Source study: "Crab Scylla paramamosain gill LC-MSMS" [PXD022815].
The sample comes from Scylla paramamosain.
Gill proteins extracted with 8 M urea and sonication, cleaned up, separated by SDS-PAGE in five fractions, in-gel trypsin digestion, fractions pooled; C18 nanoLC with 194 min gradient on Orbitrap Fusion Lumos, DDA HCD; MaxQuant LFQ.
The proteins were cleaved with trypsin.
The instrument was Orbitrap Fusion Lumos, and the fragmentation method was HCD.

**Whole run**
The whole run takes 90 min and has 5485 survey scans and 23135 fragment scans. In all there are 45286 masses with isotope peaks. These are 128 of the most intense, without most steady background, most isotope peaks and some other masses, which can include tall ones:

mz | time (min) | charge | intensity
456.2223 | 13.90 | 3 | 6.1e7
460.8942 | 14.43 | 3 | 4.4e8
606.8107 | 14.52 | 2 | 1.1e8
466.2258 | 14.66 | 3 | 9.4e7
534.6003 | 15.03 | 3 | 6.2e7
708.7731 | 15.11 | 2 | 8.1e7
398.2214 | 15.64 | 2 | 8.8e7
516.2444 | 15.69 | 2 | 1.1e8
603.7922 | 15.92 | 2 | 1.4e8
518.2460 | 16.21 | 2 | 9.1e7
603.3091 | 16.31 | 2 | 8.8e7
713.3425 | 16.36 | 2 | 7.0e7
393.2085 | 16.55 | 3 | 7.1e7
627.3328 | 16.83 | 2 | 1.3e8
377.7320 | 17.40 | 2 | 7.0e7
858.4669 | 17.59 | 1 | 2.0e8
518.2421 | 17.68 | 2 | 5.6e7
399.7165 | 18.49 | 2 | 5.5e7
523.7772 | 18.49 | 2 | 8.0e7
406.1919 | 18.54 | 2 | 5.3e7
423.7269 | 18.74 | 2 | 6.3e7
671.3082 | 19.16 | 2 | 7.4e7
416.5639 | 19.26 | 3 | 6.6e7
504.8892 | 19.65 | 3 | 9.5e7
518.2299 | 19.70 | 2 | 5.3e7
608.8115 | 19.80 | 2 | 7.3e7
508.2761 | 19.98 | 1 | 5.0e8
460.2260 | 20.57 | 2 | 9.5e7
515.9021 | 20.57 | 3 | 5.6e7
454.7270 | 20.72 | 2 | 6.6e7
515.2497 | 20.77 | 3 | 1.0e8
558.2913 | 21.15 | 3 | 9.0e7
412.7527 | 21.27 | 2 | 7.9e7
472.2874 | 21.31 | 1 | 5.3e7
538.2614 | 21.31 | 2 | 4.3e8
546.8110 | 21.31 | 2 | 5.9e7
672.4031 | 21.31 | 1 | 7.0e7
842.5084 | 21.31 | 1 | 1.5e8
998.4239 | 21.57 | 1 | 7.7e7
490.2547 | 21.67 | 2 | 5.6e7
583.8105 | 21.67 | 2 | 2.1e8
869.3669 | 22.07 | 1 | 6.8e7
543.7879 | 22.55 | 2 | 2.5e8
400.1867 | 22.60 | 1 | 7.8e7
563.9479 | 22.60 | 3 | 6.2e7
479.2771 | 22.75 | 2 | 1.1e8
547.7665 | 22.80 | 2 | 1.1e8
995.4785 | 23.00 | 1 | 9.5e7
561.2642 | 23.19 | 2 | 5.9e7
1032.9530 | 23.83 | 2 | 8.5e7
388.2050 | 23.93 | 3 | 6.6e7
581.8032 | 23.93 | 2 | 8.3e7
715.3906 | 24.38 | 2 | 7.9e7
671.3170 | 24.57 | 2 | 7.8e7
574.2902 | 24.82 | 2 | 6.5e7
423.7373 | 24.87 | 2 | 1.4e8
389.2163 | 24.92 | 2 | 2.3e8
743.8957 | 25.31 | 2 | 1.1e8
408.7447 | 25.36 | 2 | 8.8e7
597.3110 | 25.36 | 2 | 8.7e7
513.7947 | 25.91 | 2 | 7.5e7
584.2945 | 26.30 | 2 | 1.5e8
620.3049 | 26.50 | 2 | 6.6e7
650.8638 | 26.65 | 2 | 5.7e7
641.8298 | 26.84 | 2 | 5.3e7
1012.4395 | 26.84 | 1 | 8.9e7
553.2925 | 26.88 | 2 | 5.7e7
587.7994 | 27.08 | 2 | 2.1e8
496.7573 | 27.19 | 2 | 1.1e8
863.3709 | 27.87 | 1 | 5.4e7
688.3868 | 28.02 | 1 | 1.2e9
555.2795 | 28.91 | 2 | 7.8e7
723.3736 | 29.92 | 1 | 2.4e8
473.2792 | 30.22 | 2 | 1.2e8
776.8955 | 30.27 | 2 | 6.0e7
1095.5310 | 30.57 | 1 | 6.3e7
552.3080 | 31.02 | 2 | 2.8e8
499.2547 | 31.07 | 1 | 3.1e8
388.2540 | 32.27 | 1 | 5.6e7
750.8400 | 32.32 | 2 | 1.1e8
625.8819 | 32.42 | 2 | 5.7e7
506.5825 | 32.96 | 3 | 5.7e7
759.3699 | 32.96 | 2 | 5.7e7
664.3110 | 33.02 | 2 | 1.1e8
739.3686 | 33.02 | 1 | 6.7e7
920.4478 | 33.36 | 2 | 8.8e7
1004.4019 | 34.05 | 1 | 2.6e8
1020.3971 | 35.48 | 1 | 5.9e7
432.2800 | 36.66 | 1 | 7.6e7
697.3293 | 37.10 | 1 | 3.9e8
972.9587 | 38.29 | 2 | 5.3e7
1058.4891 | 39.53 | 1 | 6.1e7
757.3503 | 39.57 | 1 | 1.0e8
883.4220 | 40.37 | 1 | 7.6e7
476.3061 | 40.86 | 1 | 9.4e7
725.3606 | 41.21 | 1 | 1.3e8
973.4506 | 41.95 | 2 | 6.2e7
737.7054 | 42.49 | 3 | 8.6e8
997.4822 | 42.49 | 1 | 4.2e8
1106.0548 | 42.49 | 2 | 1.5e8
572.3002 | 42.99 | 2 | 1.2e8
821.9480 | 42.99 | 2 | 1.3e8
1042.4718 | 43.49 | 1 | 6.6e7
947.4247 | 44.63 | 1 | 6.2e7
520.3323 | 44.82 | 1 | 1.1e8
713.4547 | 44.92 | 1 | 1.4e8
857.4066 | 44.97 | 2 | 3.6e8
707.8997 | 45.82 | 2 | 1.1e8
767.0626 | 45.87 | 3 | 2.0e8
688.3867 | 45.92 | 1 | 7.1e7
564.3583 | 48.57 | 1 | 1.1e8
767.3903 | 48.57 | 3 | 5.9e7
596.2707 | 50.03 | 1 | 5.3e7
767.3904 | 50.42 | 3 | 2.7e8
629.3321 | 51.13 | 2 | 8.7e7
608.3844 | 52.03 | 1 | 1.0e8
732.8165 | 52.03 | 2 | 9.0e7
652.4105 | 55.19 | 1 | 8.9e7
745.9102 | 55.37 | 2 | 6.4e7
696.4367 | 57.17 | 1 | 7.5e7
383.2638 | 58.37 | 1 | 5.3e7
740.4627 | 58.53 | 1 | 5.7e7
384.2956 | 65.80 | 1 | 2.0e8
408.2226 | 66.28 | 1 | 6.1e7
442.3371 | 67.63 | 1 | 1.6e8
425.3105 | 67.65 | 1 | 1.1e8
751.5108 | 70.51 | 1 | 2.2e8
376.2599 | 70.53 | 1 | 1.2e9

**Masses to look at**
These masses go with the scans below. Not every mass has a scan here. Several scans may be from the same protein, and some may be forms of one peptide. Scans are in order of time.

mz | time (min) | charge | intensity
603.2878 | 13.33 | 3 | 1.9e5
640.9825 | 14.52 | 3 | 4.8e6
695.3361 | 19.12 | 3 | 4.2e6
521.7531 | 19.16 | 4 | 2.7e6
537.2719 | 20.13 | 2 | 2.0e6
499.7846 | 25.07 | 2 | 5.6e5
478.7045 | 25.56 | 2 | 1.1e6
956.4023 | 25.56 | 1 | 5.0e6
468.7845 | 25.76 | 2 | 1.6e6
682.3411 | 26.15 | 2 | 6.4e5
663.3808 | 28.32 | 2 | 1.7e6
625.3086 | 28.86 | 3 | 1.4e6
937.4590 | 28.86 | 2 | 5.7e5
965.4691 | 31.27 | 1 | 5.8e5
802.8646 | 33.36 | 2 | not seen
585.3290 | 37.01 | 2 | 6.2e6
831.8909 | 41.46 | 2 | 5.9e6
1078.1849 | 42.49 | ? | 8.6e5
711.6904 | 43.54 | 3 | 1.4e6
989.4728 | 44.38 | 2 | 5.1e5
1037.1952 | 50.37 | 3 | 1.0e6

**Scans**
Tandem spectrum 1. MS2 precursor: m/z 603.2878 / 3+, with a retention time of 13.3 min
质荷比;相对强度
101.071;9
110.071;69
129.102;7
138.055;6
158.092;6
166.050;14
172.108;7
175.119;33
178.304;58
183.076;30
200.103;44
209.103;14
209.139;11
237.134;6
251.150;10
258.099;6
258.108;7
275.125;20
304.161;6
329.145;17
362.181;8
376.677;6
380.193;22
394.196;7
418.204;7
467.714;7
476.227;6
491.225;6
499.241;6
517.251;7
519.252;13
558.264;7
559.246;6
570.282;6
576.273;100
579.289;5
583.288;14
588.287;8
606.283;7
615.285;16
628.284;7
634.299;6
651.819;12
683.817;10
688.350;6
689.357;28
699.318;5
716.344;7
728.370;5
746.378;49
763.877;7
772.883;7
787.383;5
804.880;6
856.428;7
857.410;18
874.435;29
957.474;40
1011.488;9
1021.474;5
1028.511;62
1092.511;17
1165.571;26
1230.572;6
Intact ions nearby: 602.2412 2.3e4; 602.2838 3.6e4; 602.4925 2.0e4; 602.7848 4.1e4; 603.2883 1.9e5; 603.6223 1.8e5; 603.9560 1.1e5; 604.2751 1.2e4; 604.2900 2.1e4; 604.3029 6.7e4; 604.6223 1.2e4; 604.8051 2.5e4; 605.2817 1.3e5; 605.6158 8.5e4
Proposed peptide: AQELHHAM(ox)QGIGTNER 99%
Interpreted peaks:
mz,ion
175.119,y1
304.161,y2
418.204,y3
519.252,y4
576.273,y5
689.357,y6
746.378,y7
874.435,y8
1021.474,y9
1092.511,y10
615.285,y11^2+
683.817,y12^2+
804.880,y14^2+
200.103,b2
329.145,b3
579.289,b5
716.344,b6
787.383,b7
394.196,b7^2+
467.714,b8^2+
158.092,y1-NH3
558.264,y5-H2O
559.246,y5-NH3
728.370,y7-H2O
856.428,y8-H2O
857.410,y8-NH3
957.474,y9-CH4SO
1028.511,y10-CH4SO
1165.571,y11-CH4SO
583.288,y11-CH4SO^2+
606.283,y11-H2O^2+
651.819,y12-CH4SO^2+
772.883,y14-CH4SO^2+
183.076,b2-NH3
699.318,b6-NH3
172.108,a2
688.350,a6
209.103,int(HA)
251.150,int(LH)
258.108,int(QE)
275.125,int(HH)
362.181,int(ELH-H2O)
380.193,int(ELH)
517.251,int(ELHH)
101.071,imm. Q
110.071,imm. H

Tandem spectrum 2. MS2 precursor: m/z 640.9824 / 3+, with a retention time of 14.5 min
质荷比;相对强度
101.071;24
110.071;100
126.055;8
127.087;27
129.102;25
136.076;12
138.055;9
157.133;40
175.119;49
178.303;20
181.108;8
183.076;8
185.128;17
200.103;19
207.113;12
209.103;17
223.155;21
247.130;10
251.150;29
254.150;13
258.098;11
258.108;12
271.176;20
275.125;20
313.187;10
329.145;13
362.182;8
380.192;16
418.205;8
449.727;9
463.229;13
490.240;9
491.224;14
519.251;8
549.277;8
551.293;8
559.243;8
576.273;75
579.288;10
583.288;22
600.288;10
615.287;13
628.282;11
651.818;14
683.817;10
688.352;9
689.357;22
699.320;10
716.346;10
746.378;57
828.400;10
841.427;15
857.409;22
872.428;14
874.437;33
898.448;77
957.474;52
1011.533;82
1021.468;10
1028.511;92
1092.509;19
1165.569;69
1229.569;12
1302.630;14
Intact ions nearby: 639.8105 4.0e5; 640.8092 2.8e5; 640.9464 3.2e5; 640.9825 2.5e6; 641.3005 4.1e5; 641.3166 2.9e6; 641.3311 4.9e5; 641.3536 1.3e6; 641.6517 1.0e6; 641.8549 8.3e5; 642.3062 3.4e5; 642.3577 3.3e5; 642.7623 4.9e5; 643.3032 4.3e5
Against scan 1, this peptide measures about 113.08 Da heavier. Recurring here: scan 1's y5, y6, y7, y8, y9, y10, y11^2+ and y12^2+. Moved by the same mass: that scan's b2 to 313.187 (b3 here).
Proposed peptide: LAQELHHAM(ox)QGIGTNER 99%
Interpreted peaks:
mz,ion
175.119,y1
418.205,y3
519.251,y4
576.273,y5
689.357,y6
746.378,y7
874.437,y8
1021.468,y9
1092.509,y10
1229.569,y11
615.287,y11^2+
683.817,y12^2+
185.128,b2
313.187,b3
559.243,y5-NH3
857.409,y8-NH3
957.474,y9-CH4SO
1028.511,y10-CH4SO
1165.569,y11-CH4SO
583.288,y11-CH4SO^2+
1302.630,y12-CH4SO
651.818,y12-CH4SO^2+
157.133,a2
329.145,int(AQE)
362.182,int(ELH-H2O)
380.192,int(ELH)
101.071,imm. Q
110.071,imm. H

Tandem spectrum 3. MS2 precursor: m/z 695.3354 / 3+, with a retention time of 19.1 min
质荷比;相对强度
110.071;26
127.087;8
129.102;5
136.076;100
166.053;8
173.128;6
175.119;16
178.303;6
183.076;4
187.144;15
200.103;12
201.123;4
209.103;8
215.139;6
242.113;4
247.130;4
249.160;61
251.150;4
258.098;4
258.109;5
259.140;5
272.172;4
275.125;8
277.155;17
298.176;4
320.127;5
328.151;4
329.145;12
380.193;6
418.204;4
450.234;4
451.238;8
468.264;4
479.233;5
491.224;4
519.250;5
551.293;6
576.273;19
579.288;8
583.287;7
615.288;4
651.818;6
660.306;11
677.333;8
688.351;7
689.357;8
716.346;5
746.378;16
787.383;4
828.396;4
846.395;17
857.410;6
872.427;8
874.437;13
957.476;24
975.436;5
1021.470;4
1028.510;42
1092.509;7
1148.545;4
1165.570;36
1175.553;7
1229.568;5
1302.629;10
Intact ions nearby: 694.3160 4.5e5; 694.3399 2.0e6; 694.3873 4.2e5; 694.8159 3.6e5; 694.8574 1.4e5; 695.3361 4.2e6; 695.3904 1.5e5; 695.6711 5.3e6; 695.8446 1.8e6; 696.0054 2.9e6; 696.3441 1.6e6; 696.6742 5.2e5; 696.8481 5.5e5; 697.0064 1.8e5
Against scan 2, the neutral mass is about 163.06 Da heavier. Shared peaks include scan 2's y5, y6, y7, y8, y9, y10, y11 and y11^2+.
Proposed peptide: YLAQELHHAM(ox)QGIGTNER 99%
Interpreted peaks:
mz,ion
175.119,y1
418.204,y3
519.250,y4
576.273,y5
689.357,y6
746.378,y7
874.437,y8
1021.470,y9
1092.509,y10
1229.568,y11
615.288,y11^2+
277.155,b2
857.410,y8-NH3
957.476,y9-CH4SO
1028.510,y10-CH4SO
1165.570,y11-CH4SO
583.287,y11-CH4SO^2+
1302.629,y12-CH4SO
249.160,a2
200.103,int(AQ)
209.103,int(HA)
247.130,int(HH-CO)
251.150,int(LH)
258.109,int(QE)
275.125,int(HH)
329.145,int(AQE)
380.193,int(ELH)
110.071,imm. H
136.076,imm. Y

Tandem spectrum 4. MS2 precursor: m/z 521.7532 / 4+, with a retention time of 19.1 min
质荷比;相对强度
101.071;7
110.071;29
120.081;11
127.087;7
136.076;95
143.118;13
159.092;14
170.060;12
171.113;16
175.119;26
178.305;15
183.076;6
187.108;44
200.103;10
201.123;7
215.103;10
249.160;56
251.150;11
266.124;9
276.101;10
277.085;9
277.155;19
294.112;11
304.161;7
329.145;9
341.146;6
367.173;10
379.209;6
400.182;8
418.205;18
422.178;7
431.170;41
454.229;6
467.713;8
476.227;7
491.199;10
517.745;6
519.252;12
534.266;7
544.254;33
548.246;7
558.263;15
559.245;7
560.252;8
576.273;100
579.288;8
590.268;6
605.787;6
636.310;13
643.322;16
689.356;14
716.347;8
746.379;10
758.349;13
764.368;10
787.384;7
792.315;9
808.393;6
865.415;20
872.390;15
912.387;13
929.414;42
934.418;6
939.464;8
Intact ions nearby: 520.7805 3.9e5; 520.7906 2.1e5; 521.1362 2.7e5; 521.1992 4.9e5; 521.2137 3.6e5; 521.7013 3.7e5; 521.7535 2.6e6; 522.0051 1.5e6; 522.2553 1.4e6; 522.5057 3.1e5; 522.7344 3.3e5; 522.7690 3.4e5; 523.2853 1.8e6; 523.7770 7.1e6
The same neutral mass as scan 3, at another charge and at about the same time. Shared peaks include that scan's b2, y1, y3, y4, y5, y6 and y7.
Proposed peptide: YLAQELHHAM(ox)QGIGTNER 99%
Interpreted peaks:
mz,ion
175.119,y1
304.161,y2
418.205,y3
519.252,y4
576.273,y5
689.356,y6
746.379,y7
277.155,b2
605.787,b10^2+
558.263,y5-H2O
559.245,y5-NH3
249.160,a2
143.118,int(GI-CO)
171.113,int(GI)
200.103,int(AQ)
251.150,int(LH)
276.101,int(M(ox)Q)
329.145,int(AQE)
101.071,imm. Q
110.071,imm. H
136.076,imm. Y

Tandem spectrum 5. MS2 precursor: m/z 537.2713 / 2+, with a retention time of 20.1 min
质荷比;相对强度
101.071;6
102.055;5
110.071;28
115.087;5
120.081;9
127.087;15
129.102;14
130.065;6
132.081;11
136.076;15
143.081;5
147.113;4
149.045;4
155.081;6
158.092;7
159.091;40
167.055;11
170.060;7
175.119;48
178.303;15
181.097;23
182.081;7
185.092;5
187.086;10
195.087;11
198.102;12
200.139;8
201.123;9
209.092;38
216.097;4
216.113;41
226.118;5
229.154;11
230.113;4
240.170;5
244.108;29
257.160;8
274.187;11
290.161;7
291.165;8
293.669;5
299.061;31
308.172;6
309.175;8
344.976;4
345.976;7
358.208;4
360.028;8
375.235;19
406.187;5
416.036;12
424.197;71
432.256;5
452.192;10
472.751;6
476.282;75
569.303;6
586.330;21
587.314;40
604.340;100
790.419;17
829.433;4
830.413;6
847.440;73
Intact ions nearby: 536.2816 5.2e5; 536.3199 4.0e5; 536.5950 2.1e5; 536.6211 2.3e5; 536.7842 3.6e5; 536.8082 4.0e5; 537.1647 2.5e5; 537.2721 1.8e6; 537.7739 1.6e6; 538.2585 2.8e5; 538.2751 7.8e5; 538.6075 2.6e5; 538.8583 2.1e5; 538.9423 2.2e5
Proposed peptide: EPGWQTTVR 99%
Interpreted peaks:
mz,ion
175.119,y1
274.187,y2
375.235,y3
476.282,y4
604.340,y5
790.419,y6
847.440,y7
472.751,y8^2+
158.092,y1-NH3
257.160,y2-NH3
358.208,y3-NH3
586.330,y5-H2O
587.314,y5-NH3
293.669,y5-H2O^2+
829.433,y7-H2O
830.413,y7-NH3
209.092,b2-H2O
452.192,b4-H2O
102.055,a1
127.087,int(PG-CO)
155.081,int(PG)
201.123,int(TV)
216.113,int(GW-CO)
230.113,int(QT)
244.108,int(GW)
101.071,imm. Q
159.091,imm. W

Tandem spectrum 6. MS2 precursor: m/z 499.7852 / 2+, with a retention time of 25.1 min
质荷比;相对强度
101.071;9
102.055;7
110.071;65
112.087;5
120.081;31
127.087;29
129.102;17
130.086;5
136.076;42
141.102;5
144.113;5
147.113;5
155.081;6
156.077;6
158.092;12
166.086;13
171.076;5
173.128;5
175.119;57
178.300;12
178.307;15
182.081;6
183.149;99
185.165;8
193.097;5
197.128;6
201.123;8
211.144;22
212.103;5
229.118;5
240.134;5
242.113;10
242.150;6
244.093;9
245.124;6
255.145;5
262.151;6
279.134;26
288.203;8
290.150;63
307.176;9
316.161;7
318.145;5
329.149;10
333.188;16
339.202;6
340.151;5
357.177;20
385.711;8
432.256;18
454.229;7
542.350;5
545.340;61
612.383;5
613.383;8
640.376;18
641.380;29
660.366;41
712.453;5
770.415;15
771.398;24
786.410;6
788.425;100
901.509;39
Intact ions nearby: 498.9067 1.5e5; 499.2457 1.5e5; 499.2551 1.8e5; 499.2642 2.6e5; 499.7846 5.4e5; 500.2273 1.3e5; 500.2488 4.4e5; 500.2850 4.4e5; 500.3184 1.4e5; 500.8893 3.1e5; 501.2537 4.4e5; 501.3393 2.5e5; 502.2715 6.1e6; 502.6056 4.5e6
Proposed peptide: PIQDLVASR 99%
Interpreted peaks:
mz,ion
175.119,y1
262.151,y2
333.188,y3
432.256,y4
545.340,y5
660.366,y6
788.425,y7
901.509,y8
211.144,b2
339.202,b3
454.229,b4
158.092,y1-NH3
245.124,y2-NH3
316.161,y3-NH3
770.415,y7-H2O
771.398,y7-NH3
385.711,y7-H2O^2+
183.149,a2
201.123,int(DL-CO)
229.118,int(DL)
242.150,int(IQ)
244.093,int(QD)
357.177,int(IQD)
101.071,imm. Q
112.087,imm. R-NH3

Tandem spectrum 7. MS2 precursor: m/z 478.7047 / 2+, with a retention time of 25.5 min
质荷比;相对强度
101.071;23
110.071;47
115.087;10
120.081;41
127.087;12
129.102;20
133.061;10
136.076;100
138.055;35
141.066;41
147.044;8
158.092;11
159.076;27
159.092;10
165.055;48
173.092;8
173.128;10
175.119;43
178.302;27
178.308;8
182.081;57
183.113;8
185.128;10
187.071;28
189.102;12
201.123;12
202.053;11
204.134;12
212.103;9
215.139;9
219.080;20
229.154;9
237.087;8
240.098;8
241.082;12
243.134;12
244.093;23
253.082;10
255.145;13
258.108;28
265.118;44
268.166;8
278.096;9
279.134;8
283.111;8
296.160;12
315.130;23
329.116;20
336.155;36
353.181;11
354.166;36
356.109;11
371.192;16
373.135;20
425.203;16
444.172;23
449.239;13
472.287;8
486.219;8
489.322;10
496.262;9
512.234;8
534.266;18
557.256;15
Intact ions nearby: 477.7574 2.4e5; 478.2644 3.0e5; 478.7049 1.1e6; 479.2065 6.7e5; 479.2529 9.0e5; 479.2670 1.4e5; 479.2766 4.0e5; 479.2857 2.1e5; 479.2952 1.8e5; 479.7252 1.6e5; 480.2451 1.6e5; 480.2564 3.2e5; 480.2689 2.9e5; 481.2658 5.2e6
Proposed peptide: ADQELAM(ox)Y 99%
Interpreted peaks:
mz,ion
182.081,y1
329.116,y2
187.071,b2
315.130,b3
444.172,b4
557.256,b5
265.118,y2-CH4SO
336.155,y3-CH4SO
449.239,y4-CH4SO
159.076,a2
353.181,int(QEL-H2O)
371.192,int(QEL)
373.135,int(DQE)
486.219,int(DQEL)
101.071,imm. Q
136.076,imm. Y

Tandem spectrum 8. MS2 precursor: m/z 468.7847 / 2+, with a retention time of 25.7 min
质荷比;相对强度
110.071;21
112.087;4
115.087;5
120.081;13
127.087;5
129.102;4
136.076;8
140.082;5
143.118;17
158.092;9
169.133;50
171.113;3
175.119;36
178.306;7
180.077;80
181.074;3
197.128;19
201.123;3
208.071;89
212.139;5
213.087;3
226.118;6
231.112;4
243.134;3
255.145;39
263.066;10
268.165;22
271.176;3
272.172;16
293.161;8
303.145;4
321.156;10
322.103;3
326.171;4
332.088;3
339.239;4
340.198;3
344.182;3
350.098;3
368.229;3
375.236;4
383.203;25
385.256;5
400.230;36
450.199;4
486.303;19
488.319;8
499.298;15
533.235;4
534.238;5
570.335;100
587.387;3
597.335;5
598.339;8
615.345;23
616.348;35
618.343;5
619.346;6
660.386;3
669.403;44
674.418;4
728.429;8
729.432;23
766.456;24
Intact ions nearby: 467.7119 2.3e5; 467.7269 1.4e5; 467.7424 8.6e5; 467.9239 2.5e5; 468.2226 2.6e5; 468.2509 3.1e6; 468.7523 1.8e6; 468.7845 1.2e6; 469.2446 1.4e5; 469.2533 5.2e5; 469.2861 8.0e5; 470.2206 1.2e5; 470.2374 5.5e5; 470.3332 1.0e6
Proposed peptide: GLPVAVPQR 99%
Interpreted peaks:
mz,ion
175.119,y1
400.230,y3
499.298,y4
570.335,y5
669.403,y6
766.456,y7
171.113,b2
268.165,b3
158.092,y1-NH3
383.203,y3-NH3
143.118,a2
112.087,imm. R-NH3

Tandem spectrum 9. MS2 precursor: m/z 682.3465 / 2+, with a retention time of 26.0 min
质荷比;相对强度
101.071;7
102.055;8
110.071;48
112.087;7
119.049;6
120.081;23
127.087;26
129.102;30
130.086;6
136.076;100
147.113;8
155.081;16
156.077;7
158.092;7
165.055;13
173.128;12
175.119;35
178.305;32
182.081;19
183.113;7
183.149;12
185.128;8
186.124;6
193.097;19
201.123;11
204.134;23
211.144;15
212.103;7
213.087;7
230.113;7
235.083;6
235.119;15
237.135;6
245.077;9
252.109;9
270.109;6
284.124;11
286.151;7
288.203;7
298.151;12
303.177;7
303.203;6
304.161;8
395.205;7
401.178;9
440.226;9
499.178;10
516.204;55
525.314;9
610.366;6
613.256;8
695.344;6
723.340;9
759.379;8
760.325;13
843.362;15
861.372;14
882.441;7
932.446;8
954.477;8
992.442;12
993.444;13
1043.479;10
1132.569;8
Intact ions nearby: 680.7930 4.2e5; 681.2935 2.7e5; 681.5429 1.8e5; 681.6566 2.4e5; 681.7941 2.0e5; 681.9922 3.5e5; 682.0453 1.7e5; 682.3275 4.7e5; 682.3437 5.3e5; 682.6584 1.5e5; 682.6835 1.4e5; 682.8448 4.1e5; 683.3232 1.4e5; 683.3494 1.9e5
Proposed peptide: REDDPFTVTVGK 99%
Interpreted peaks:
mz,ion
147.113,y1
204.134,y2
303.203,y3
286.151,b2
401.178,b3
516.204,b4
613.256,b5
760.325,b6
861.372,b7
129.102,y1-H2O
130.086,y1-NH3
186.124,y2-H2O
499.178,b4-NH3
843.362,b7-H2O
1043.479,b9-H2O
102.055,imm. E
112.087,imm. R-NH3
120.081,imm. F

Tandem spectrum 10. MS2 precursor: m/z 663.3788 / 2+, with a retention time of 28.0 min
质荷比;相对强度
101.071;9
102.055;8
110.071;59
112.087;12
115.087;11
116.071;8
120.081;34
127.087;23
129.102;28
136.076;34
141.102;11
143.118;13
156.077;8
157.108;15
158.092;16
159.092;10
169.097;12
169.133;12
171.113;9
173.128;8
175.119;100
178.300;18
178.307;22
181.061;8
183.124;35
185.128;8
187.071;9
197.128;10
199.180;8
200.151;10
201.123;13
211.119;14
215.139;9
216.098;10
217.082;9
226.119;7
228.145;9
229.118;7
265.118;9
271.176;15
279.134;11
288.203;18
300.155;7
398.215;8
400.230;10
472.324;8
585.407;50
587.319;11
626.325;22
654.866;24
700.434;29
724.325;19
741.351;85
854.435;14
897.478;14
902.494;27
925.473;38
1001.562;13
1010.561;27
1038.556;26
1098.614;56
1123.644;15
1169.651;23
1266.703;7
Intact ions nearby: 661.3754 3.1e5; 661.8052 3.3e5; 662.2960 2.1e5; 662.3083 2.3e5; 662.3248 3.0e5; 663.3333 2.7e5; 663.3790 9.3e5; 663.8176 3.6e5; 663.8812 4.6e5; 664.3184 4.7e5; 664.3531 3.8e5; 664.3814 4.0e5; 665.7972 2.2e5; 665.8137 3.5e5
Proposed peptide: RAPVSDDIALIR 99%
Interpreted peaks:
mz,ion
175.119,y1
288.203,y2
472.324,y4
585.407,y5
700.434,y6
902.494,y8
1001.562,y9
1098.614,y10
1169.651,y11
228.145,b2
626.325,b6
741.351,b7
854.435,b8
925.473,b9
1038.556,b10
157.108,y1-H2O
158.092,y1-NH3
271.176,y2-NH3
211.119,b2-NH3
724.325,b7-NH3
200.151,a2
897.478,a9
1010.561,a10
654.866,precursor-NH3^2+
141.102,int(AP-CO)
169.097,int(AP)
169.133,int(PV-CO)
185.128,int(IA)
197.128,int(PV)
201.123,int(DI-CO)
229.118,int(DI)
300.155,int(DIA)
112.087,imm. R-NH3

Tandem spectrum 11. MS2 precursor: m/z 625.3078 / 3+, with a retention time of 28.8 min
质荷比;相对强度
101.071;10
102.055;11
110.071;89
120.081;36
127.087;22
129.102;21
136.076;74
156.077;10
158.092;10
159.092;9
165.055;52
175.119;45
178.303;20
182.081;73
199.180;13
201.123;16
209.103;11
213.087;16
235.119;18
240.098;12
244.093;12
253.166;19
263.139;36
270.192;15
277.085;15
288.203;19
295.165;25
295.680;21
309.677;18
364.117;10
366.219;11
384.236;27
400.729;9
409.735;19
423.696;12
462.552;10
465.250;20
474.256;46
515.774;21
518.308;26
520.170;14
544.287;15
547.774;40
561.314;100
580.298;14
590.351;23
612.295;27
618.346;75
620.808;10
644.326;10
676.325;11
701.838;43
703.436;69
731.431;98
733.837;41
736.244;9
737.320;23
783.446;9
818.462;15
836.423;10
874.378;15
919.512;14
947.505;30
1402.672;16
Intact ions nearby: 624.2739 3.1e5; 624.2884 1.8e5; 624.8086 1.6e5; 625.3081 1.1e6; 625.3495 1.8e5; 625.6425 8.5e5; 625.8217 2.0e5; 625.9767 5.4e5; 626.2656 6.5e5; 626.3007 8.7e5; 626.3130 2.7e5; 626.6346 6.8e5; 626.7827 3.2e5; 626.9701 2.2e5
Proposed peptide: LRNPHISEM(ox)EQDILY 99%
Interpreted peaks:
mz,ion
182.081,y1
295.165,y2
270.192,b2
384.236,b3
618.346,b5
309.677,b5^2+
731.431,b6
366.219,b6^2+
818.462,b7
409.735,b7^2+
947.505,b8
474.256,b8^2+
547.774,b9^2+
612.295,b10^2+
676.325,b11^2+
733.837,b12^2+
253.166,b2-NH3
127.087,b2-NH3^2+
400.729,b7-H2O^2+
465.250,b8-H2O^2+
1402.672,b12-CH4SO
590.351,a5
703.436,a6
919.512,a8
201.123,int(IS)
235.119,int(PH)
244.093,int(QD)
277.085,int(EM(ox))
364.117,int(SEM(ox))
520.170,int(M(ox)EQD)
101.071,imm. Q
102.055,imm. E
110.071,imm. H
136.076,imm. Y

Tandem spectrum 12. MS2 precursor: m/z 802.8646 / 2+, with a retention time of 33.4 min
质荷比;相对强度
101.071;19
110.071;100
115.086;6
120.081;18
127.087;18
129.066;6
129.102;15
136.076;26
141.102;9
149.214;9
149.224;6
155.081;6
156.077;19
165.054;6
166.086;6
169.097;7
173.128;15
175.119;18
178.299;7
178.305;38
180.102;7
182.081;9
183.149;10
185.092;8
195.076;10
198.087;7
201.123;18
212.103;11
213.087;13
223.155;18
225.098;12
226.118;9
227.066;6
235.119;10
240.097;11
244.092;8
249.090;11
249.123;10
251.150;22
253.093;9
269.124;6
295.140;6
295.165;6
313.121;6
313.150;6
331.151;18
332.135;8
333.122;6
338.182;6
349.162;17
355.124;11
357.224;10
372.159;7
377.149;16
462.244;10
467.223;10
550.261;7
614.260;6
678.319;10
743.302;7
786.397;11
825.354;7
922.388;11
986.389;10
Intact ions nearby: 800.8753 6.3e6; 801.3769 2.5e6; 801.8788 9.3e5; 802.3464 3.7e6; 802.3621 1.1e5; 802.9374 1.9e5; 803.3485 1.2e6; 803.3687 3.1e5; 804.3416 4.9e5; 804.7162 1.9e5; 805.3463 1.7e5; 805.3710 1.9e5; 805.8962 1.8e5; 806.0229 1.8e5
Relative to scan 11, the neutral mass is about 269.19 Da lighter. Shared peaks include that scan's y1 and y2. Shifted by that mass: scan 11's b5 to 349.162 (b3 here), b6 to 462.244 (b4 here), b8 to 678.319 (b6 here).
Proposed peptide: NPHISEM(ox)EQDILY 99%
Interpreted peaks:
mz,ion
182.081,y1
295.165,y2
212.103,b2
349.162,b3
462.244,b4
678.319,b6
825.354,b7
195.076,b2-NH3
331.151,b3-H2O
332.135,b3-NH3
338.182,int(HIS)
467.223,int(HISE)
101.071,imm. Q
110.071,imm. H
136.076,imm. Y

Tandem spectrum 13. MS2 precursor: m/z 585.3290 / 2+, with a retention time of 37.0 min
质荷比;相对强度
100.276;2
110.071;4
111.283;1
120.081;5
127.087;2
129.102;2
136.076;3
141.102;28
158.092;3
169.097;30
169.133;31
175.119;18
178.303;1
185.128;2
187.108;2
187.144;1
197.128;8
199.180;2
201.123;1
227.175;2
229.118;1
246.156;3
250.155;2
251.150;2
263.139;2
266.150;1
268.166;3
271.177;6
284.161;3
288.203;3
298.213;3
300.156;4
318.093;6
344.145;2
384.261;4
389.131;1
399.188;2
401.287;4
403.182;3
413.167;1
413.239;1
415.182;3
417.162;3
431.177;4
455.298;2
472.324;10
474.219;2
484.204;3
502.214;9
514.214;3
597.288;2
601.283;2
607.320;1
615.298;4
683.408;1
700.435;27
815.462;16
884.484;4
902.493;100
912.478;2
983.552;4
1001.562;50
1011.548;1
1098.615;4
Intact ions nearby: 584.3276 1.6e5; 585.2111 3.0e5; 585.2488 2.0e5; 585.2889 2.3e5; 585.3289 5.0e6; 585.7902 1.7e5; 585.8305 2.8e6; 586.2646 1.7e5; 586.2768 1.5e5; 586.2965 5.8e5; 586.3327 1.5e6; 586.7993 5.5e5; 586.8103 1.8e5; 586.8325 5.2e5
Relative to scan 10, the neutral mass is about 156.10 Da lighter. Recurring here: scan 10's y1, y2, y4, y6, y8, y9 and y10.
Proposed peptide: APVSDDIALIR 99%
Interpreted peaks:
mz,ion
175.119,y1
288.203,y2
401.287,y3
472.324,y4
700.435,y6
815.462,y7
902.493,y8
1001.562,y9
1098.615,y10
169.097,b2
268.166,b3
158.092,y1-NH3
271.177,y2-NH3
384.261,y3-NH3
455.298,y4-NH3
683.408,y6-NH3
884.484,y8-H2O
983.552,y9-H2O
250.155,b3-H2O
141.102,a2
169.133,int(PV-CO)
185.128,int(IA)
187.108,int(VS)
197.128,int(PV)
199.180,int(LI-CO)
201.123,int(DI-CO)
227.175,int(LI)
229.118,int(DI)
266.150,int(PVS-H2O)
284.161,int(PVS)
298.213,int(IAL)
300.156,int(DIA)
318.093,int(SDD)
344.145,int(DDI)
399.188,int(PVSD)
413.239,int(DIAL)
415.182,int(DDIA)
417.162,int(VSDD)
431.177,int(SDDI)
514.214,int(PVSDD)

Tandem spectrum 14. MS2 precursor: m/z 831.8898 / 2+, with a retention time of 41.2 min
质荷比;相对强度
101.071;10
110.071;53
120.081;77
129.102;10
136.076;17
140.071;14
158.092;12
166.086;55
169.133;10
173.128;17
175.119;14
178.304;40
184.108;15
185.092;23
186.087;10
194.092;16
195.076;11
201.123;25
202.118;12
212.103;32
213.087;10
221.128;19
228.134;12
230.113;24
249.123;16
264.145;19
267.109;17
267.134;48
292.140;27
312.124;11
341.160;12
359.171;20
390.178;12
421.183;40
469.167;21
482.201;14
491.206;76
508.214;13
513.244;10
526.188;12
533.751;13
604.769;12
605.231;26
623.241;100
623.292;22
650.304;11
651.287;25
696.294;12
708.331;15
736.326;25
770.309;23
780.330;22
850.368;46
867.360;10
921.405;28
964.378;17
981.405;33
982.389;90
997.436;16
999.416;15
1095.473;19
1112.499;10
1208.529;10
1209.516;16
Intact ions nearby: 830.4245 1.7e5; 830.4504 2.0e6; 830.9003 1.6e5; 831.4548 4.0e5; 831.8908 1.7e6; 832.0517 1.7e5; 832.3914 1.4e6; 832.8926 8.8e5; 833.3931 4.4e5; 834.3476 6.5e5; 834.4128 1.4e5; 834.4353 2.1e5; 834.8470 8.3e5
Proposed peptide: QTFPGHESDINAVTF 90%
Interpreted peaks:
mz,ion
166.086,y1
267.134,y2
230.113,b2
999.416,b9
1112.499,b10
249.123,y2-H2O
708.331,y13-H2O^2+
212.103,b2-H2O
213.087,b2-NH3
359.171,b3-H2O
513.244,b5-H2O
650.304,b6-H2O
651.287,b6-NH3
780.330,b7-NH3
390.178,b7-H2O^2+
867.360,b8-NH3
981.405,b9-H2O
982.389,b9-NH3
491.206,b9-H2O^2+
1095.473,b10-NH3
1208.529,b11-H2O
1209.516,b11-NH3
604.769,b11-H2O^2+
101.071,a1
202.118,a2
158.092,int(NA-CO)
173.128,int(VT-CO)
186.087,int(NA)
201.123,int(VT)
228.134,int(IN)
267.109,int(HE)
292.140,int(PGH)
421.183,int(PGHE)
469.167,int(HESD)
508.214,int(PGHES)
623.241,int(PGHESD)
110.071,imm. H
120.081,imm. F

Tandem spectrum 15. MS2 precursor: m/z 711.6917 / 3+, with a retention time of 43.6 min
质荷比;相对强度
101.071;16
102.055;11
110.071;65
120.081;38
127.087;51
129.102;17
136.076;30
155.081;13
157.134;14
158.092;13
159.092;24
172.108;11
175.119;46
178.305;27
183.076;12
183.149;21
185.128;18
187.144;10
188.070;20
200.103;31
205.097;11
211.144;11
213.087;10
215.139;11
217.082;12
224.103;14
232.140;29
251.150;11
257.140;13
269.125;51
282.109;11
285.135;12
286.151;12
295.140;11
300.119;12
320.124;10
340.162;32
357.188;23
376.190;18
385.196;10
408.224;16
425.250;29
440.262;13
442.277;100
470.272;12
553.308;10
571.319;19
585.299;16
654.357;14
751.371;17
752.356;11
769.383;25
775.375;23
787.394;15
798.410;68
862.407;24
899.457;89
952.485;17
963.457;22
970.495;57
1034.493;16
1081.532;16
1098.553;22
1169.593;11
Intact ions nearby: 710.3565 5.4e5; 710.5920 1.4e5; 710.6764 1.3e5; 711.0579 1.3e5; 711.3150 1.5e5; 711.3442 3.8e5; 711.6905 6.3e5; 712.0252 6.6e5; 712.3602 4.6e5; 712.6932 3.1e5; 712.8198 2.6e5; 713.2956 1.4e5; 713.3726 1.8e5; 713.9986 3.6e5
Proposed peptide: K(carb)NALDTTLAQATSGM(ox)EPIGR 65%; (carb)-KNALDTTLAQATSGM(ox)EPIGR 25%
Interpreted peaks (best match):
mz,ion
175.119,y1
232.140,y2
442.277,y4
571.319,y5
775.375,y7
862.407,y8
963.457,y9
1034.493,y10
286.151,b2
357.188,b3
470.272,b4
585.299,b5
787.394,b7
158.092,y1-NH3
425.250,y4-NH3
553.308,y5-H2O
654.357,y6-CH4SO
798.410,y8-CH4SO
899.457,y9-CH4SO
970.495,y10-CH4SO
1098.553,y11-CH4SO
1169.593,y12-CH4SO
269.125,b2-NH3
340.162,b3-NH3
769.383,b7-H2O
385.196,b7-H2O^2+
101.071,imm. Q
102.055,imm. E

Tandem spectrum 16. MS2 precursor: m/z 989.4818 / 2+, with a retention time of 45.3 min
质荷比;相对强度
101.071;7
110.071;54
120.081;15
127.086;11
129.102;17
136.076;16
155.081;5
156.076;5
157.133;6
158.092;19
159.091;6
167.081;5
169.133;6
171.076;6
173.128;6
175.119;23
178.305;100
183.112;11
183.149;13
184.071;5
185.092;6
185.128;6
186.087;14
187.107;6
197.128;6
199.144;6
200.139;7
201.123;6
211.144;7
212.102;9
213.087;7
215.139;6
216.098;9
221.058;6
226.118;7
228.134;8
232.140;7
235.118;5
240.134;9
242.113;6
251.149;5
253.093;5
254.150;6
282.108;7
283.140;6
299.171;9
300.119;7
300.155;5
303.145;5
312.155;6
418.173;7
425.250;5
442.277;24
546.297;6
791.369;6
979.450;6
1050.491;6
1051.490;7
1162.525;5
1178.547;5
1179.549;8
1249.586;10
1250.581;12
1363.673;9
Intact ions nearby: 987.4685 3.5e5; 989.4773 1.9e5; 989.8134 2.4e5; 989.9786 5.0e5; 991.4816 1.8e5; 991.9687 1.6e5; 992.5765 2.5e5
Proposed peptide: NALDTTLAQATSGM(diox)EPIGR 85%
Interpreted peaks:
mz,ion
175.119,y1
232.140,y2
442.277,y4
791.369,y7
979.450,y9
1050.491,y10
1178.547,y11
1249.586,y12
186.087,b2
299.171,b3
425.250,y4-NH3
158.092,a2
300.155,int(ALD)
101.071,imm. Q
1051.490,y10 M+1
1179.549,y11 M+1
1250.581,y12 M+1

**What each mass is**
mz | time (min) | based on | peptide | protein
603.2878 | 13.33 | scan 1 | AQELHHAM(ox)QGIGTNER | Annexin (A0AAW0T7Q6)
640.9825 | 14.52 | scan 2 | LAQELHHAM(ox)QGIGTNER | Annexin (A0AAW0T7Q6)
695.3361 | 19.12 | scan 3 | YLAQELHHAM(ox)QGIGTNER | Annexin (A0AAW0T7Q6)
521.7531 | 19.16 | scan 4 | YLAQELHHAM(ox)QGIGTNER | Annexin (A0AAW0T7Q6)
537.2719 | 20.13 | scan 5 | EPGWQTTVR | Peptidase S1 domain-containing protein (A0AAW0TF66)
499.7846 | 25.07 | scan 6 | PIQDLVASR | Peptidase S1 domain-containing protein (A0AAW0TF66)
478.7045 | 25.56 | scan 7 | ADQELAM(ox)Y | G protein beta 1 (H9C3G7)
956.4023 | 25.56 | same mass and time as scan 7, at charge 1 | ADQELAM(ox)Y | G protein beta 1 (H9C3G7)
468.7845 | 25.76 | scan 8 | GLPVAVPQR | Nucleoside phosphorylase domain-containing protein (A0AAW0TY48)
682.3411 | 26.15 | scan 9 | REDDPFTVTVGK | Nucleoside phosphorylase domain-containing protein (A0AAW0TY48)
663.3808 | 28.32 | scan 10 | RAPVSDDIALIR | Peptidase S1 domain-containing protein (A0AAW0TF66)
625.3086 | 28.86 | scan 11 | LRNPHISEM(ox)EQDILY | Nucleoside phosphorylase domain-containing protein (A0AAW0TY48)
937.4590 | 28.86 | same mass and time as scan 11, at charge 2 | LRNPHISEM(ox)EQDILY | Nucleoside phosphorylase domain-containing protein (A0AAW0TY48)
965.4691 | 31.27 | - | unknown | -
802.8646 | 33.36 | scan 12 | NPHISEM(ox)EQDILY | Nucleoside phosphorylase domain-containing protein (A0AAW0TY48)
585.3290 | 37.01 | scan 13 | APVSDDIALIR | Peptidase S1 domain-containing protein (A0AAW0TF66)
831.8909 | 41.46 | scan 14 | QTFPGHESDINAVTF | G protein beta 1 (H9C3G7)
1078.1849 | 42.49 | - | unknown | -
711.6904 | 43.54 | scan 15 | K(carb)NALDTTLAQATSGM(ox)EPIGR (site uncertain) | G protein beta 1 (H9C3G7)
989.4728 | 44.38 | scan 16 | NALDTTLAQATSGM(diox)EPIGR | G protein beta 1 (H9C3G7)
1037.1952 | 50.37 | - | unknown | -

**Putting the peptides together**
- Scans 1, 2, 3 and 4: 3 peptides of Annexin (O3P69_015822, A0AAW0T7Q6). These scans cover residues 332-349 of its 558 residues.
- Scans 5, 6, 10 and 13: 4 peptides of Peptidase S1 domain-containing protein (O3P69_010793, A0AAW0TF66). These scans cover residues 531-548 and 704-715 of its 857 residues.
- Scans 7, 14, 15 and 16: 4 peptides of G protein beta 1 (H9C3G7). These scans cover residues 23-42, 220-234 and 257-264 of its 340 residues.
- Scans 8, 9, 11 and 12: 4 peptides of Nucleoside phosphorylase domain-containing protein (O3P69_014619, A0AAW0TY48). These scans cover residues 22-36, 197-208 and 310-318 of its 341 residues.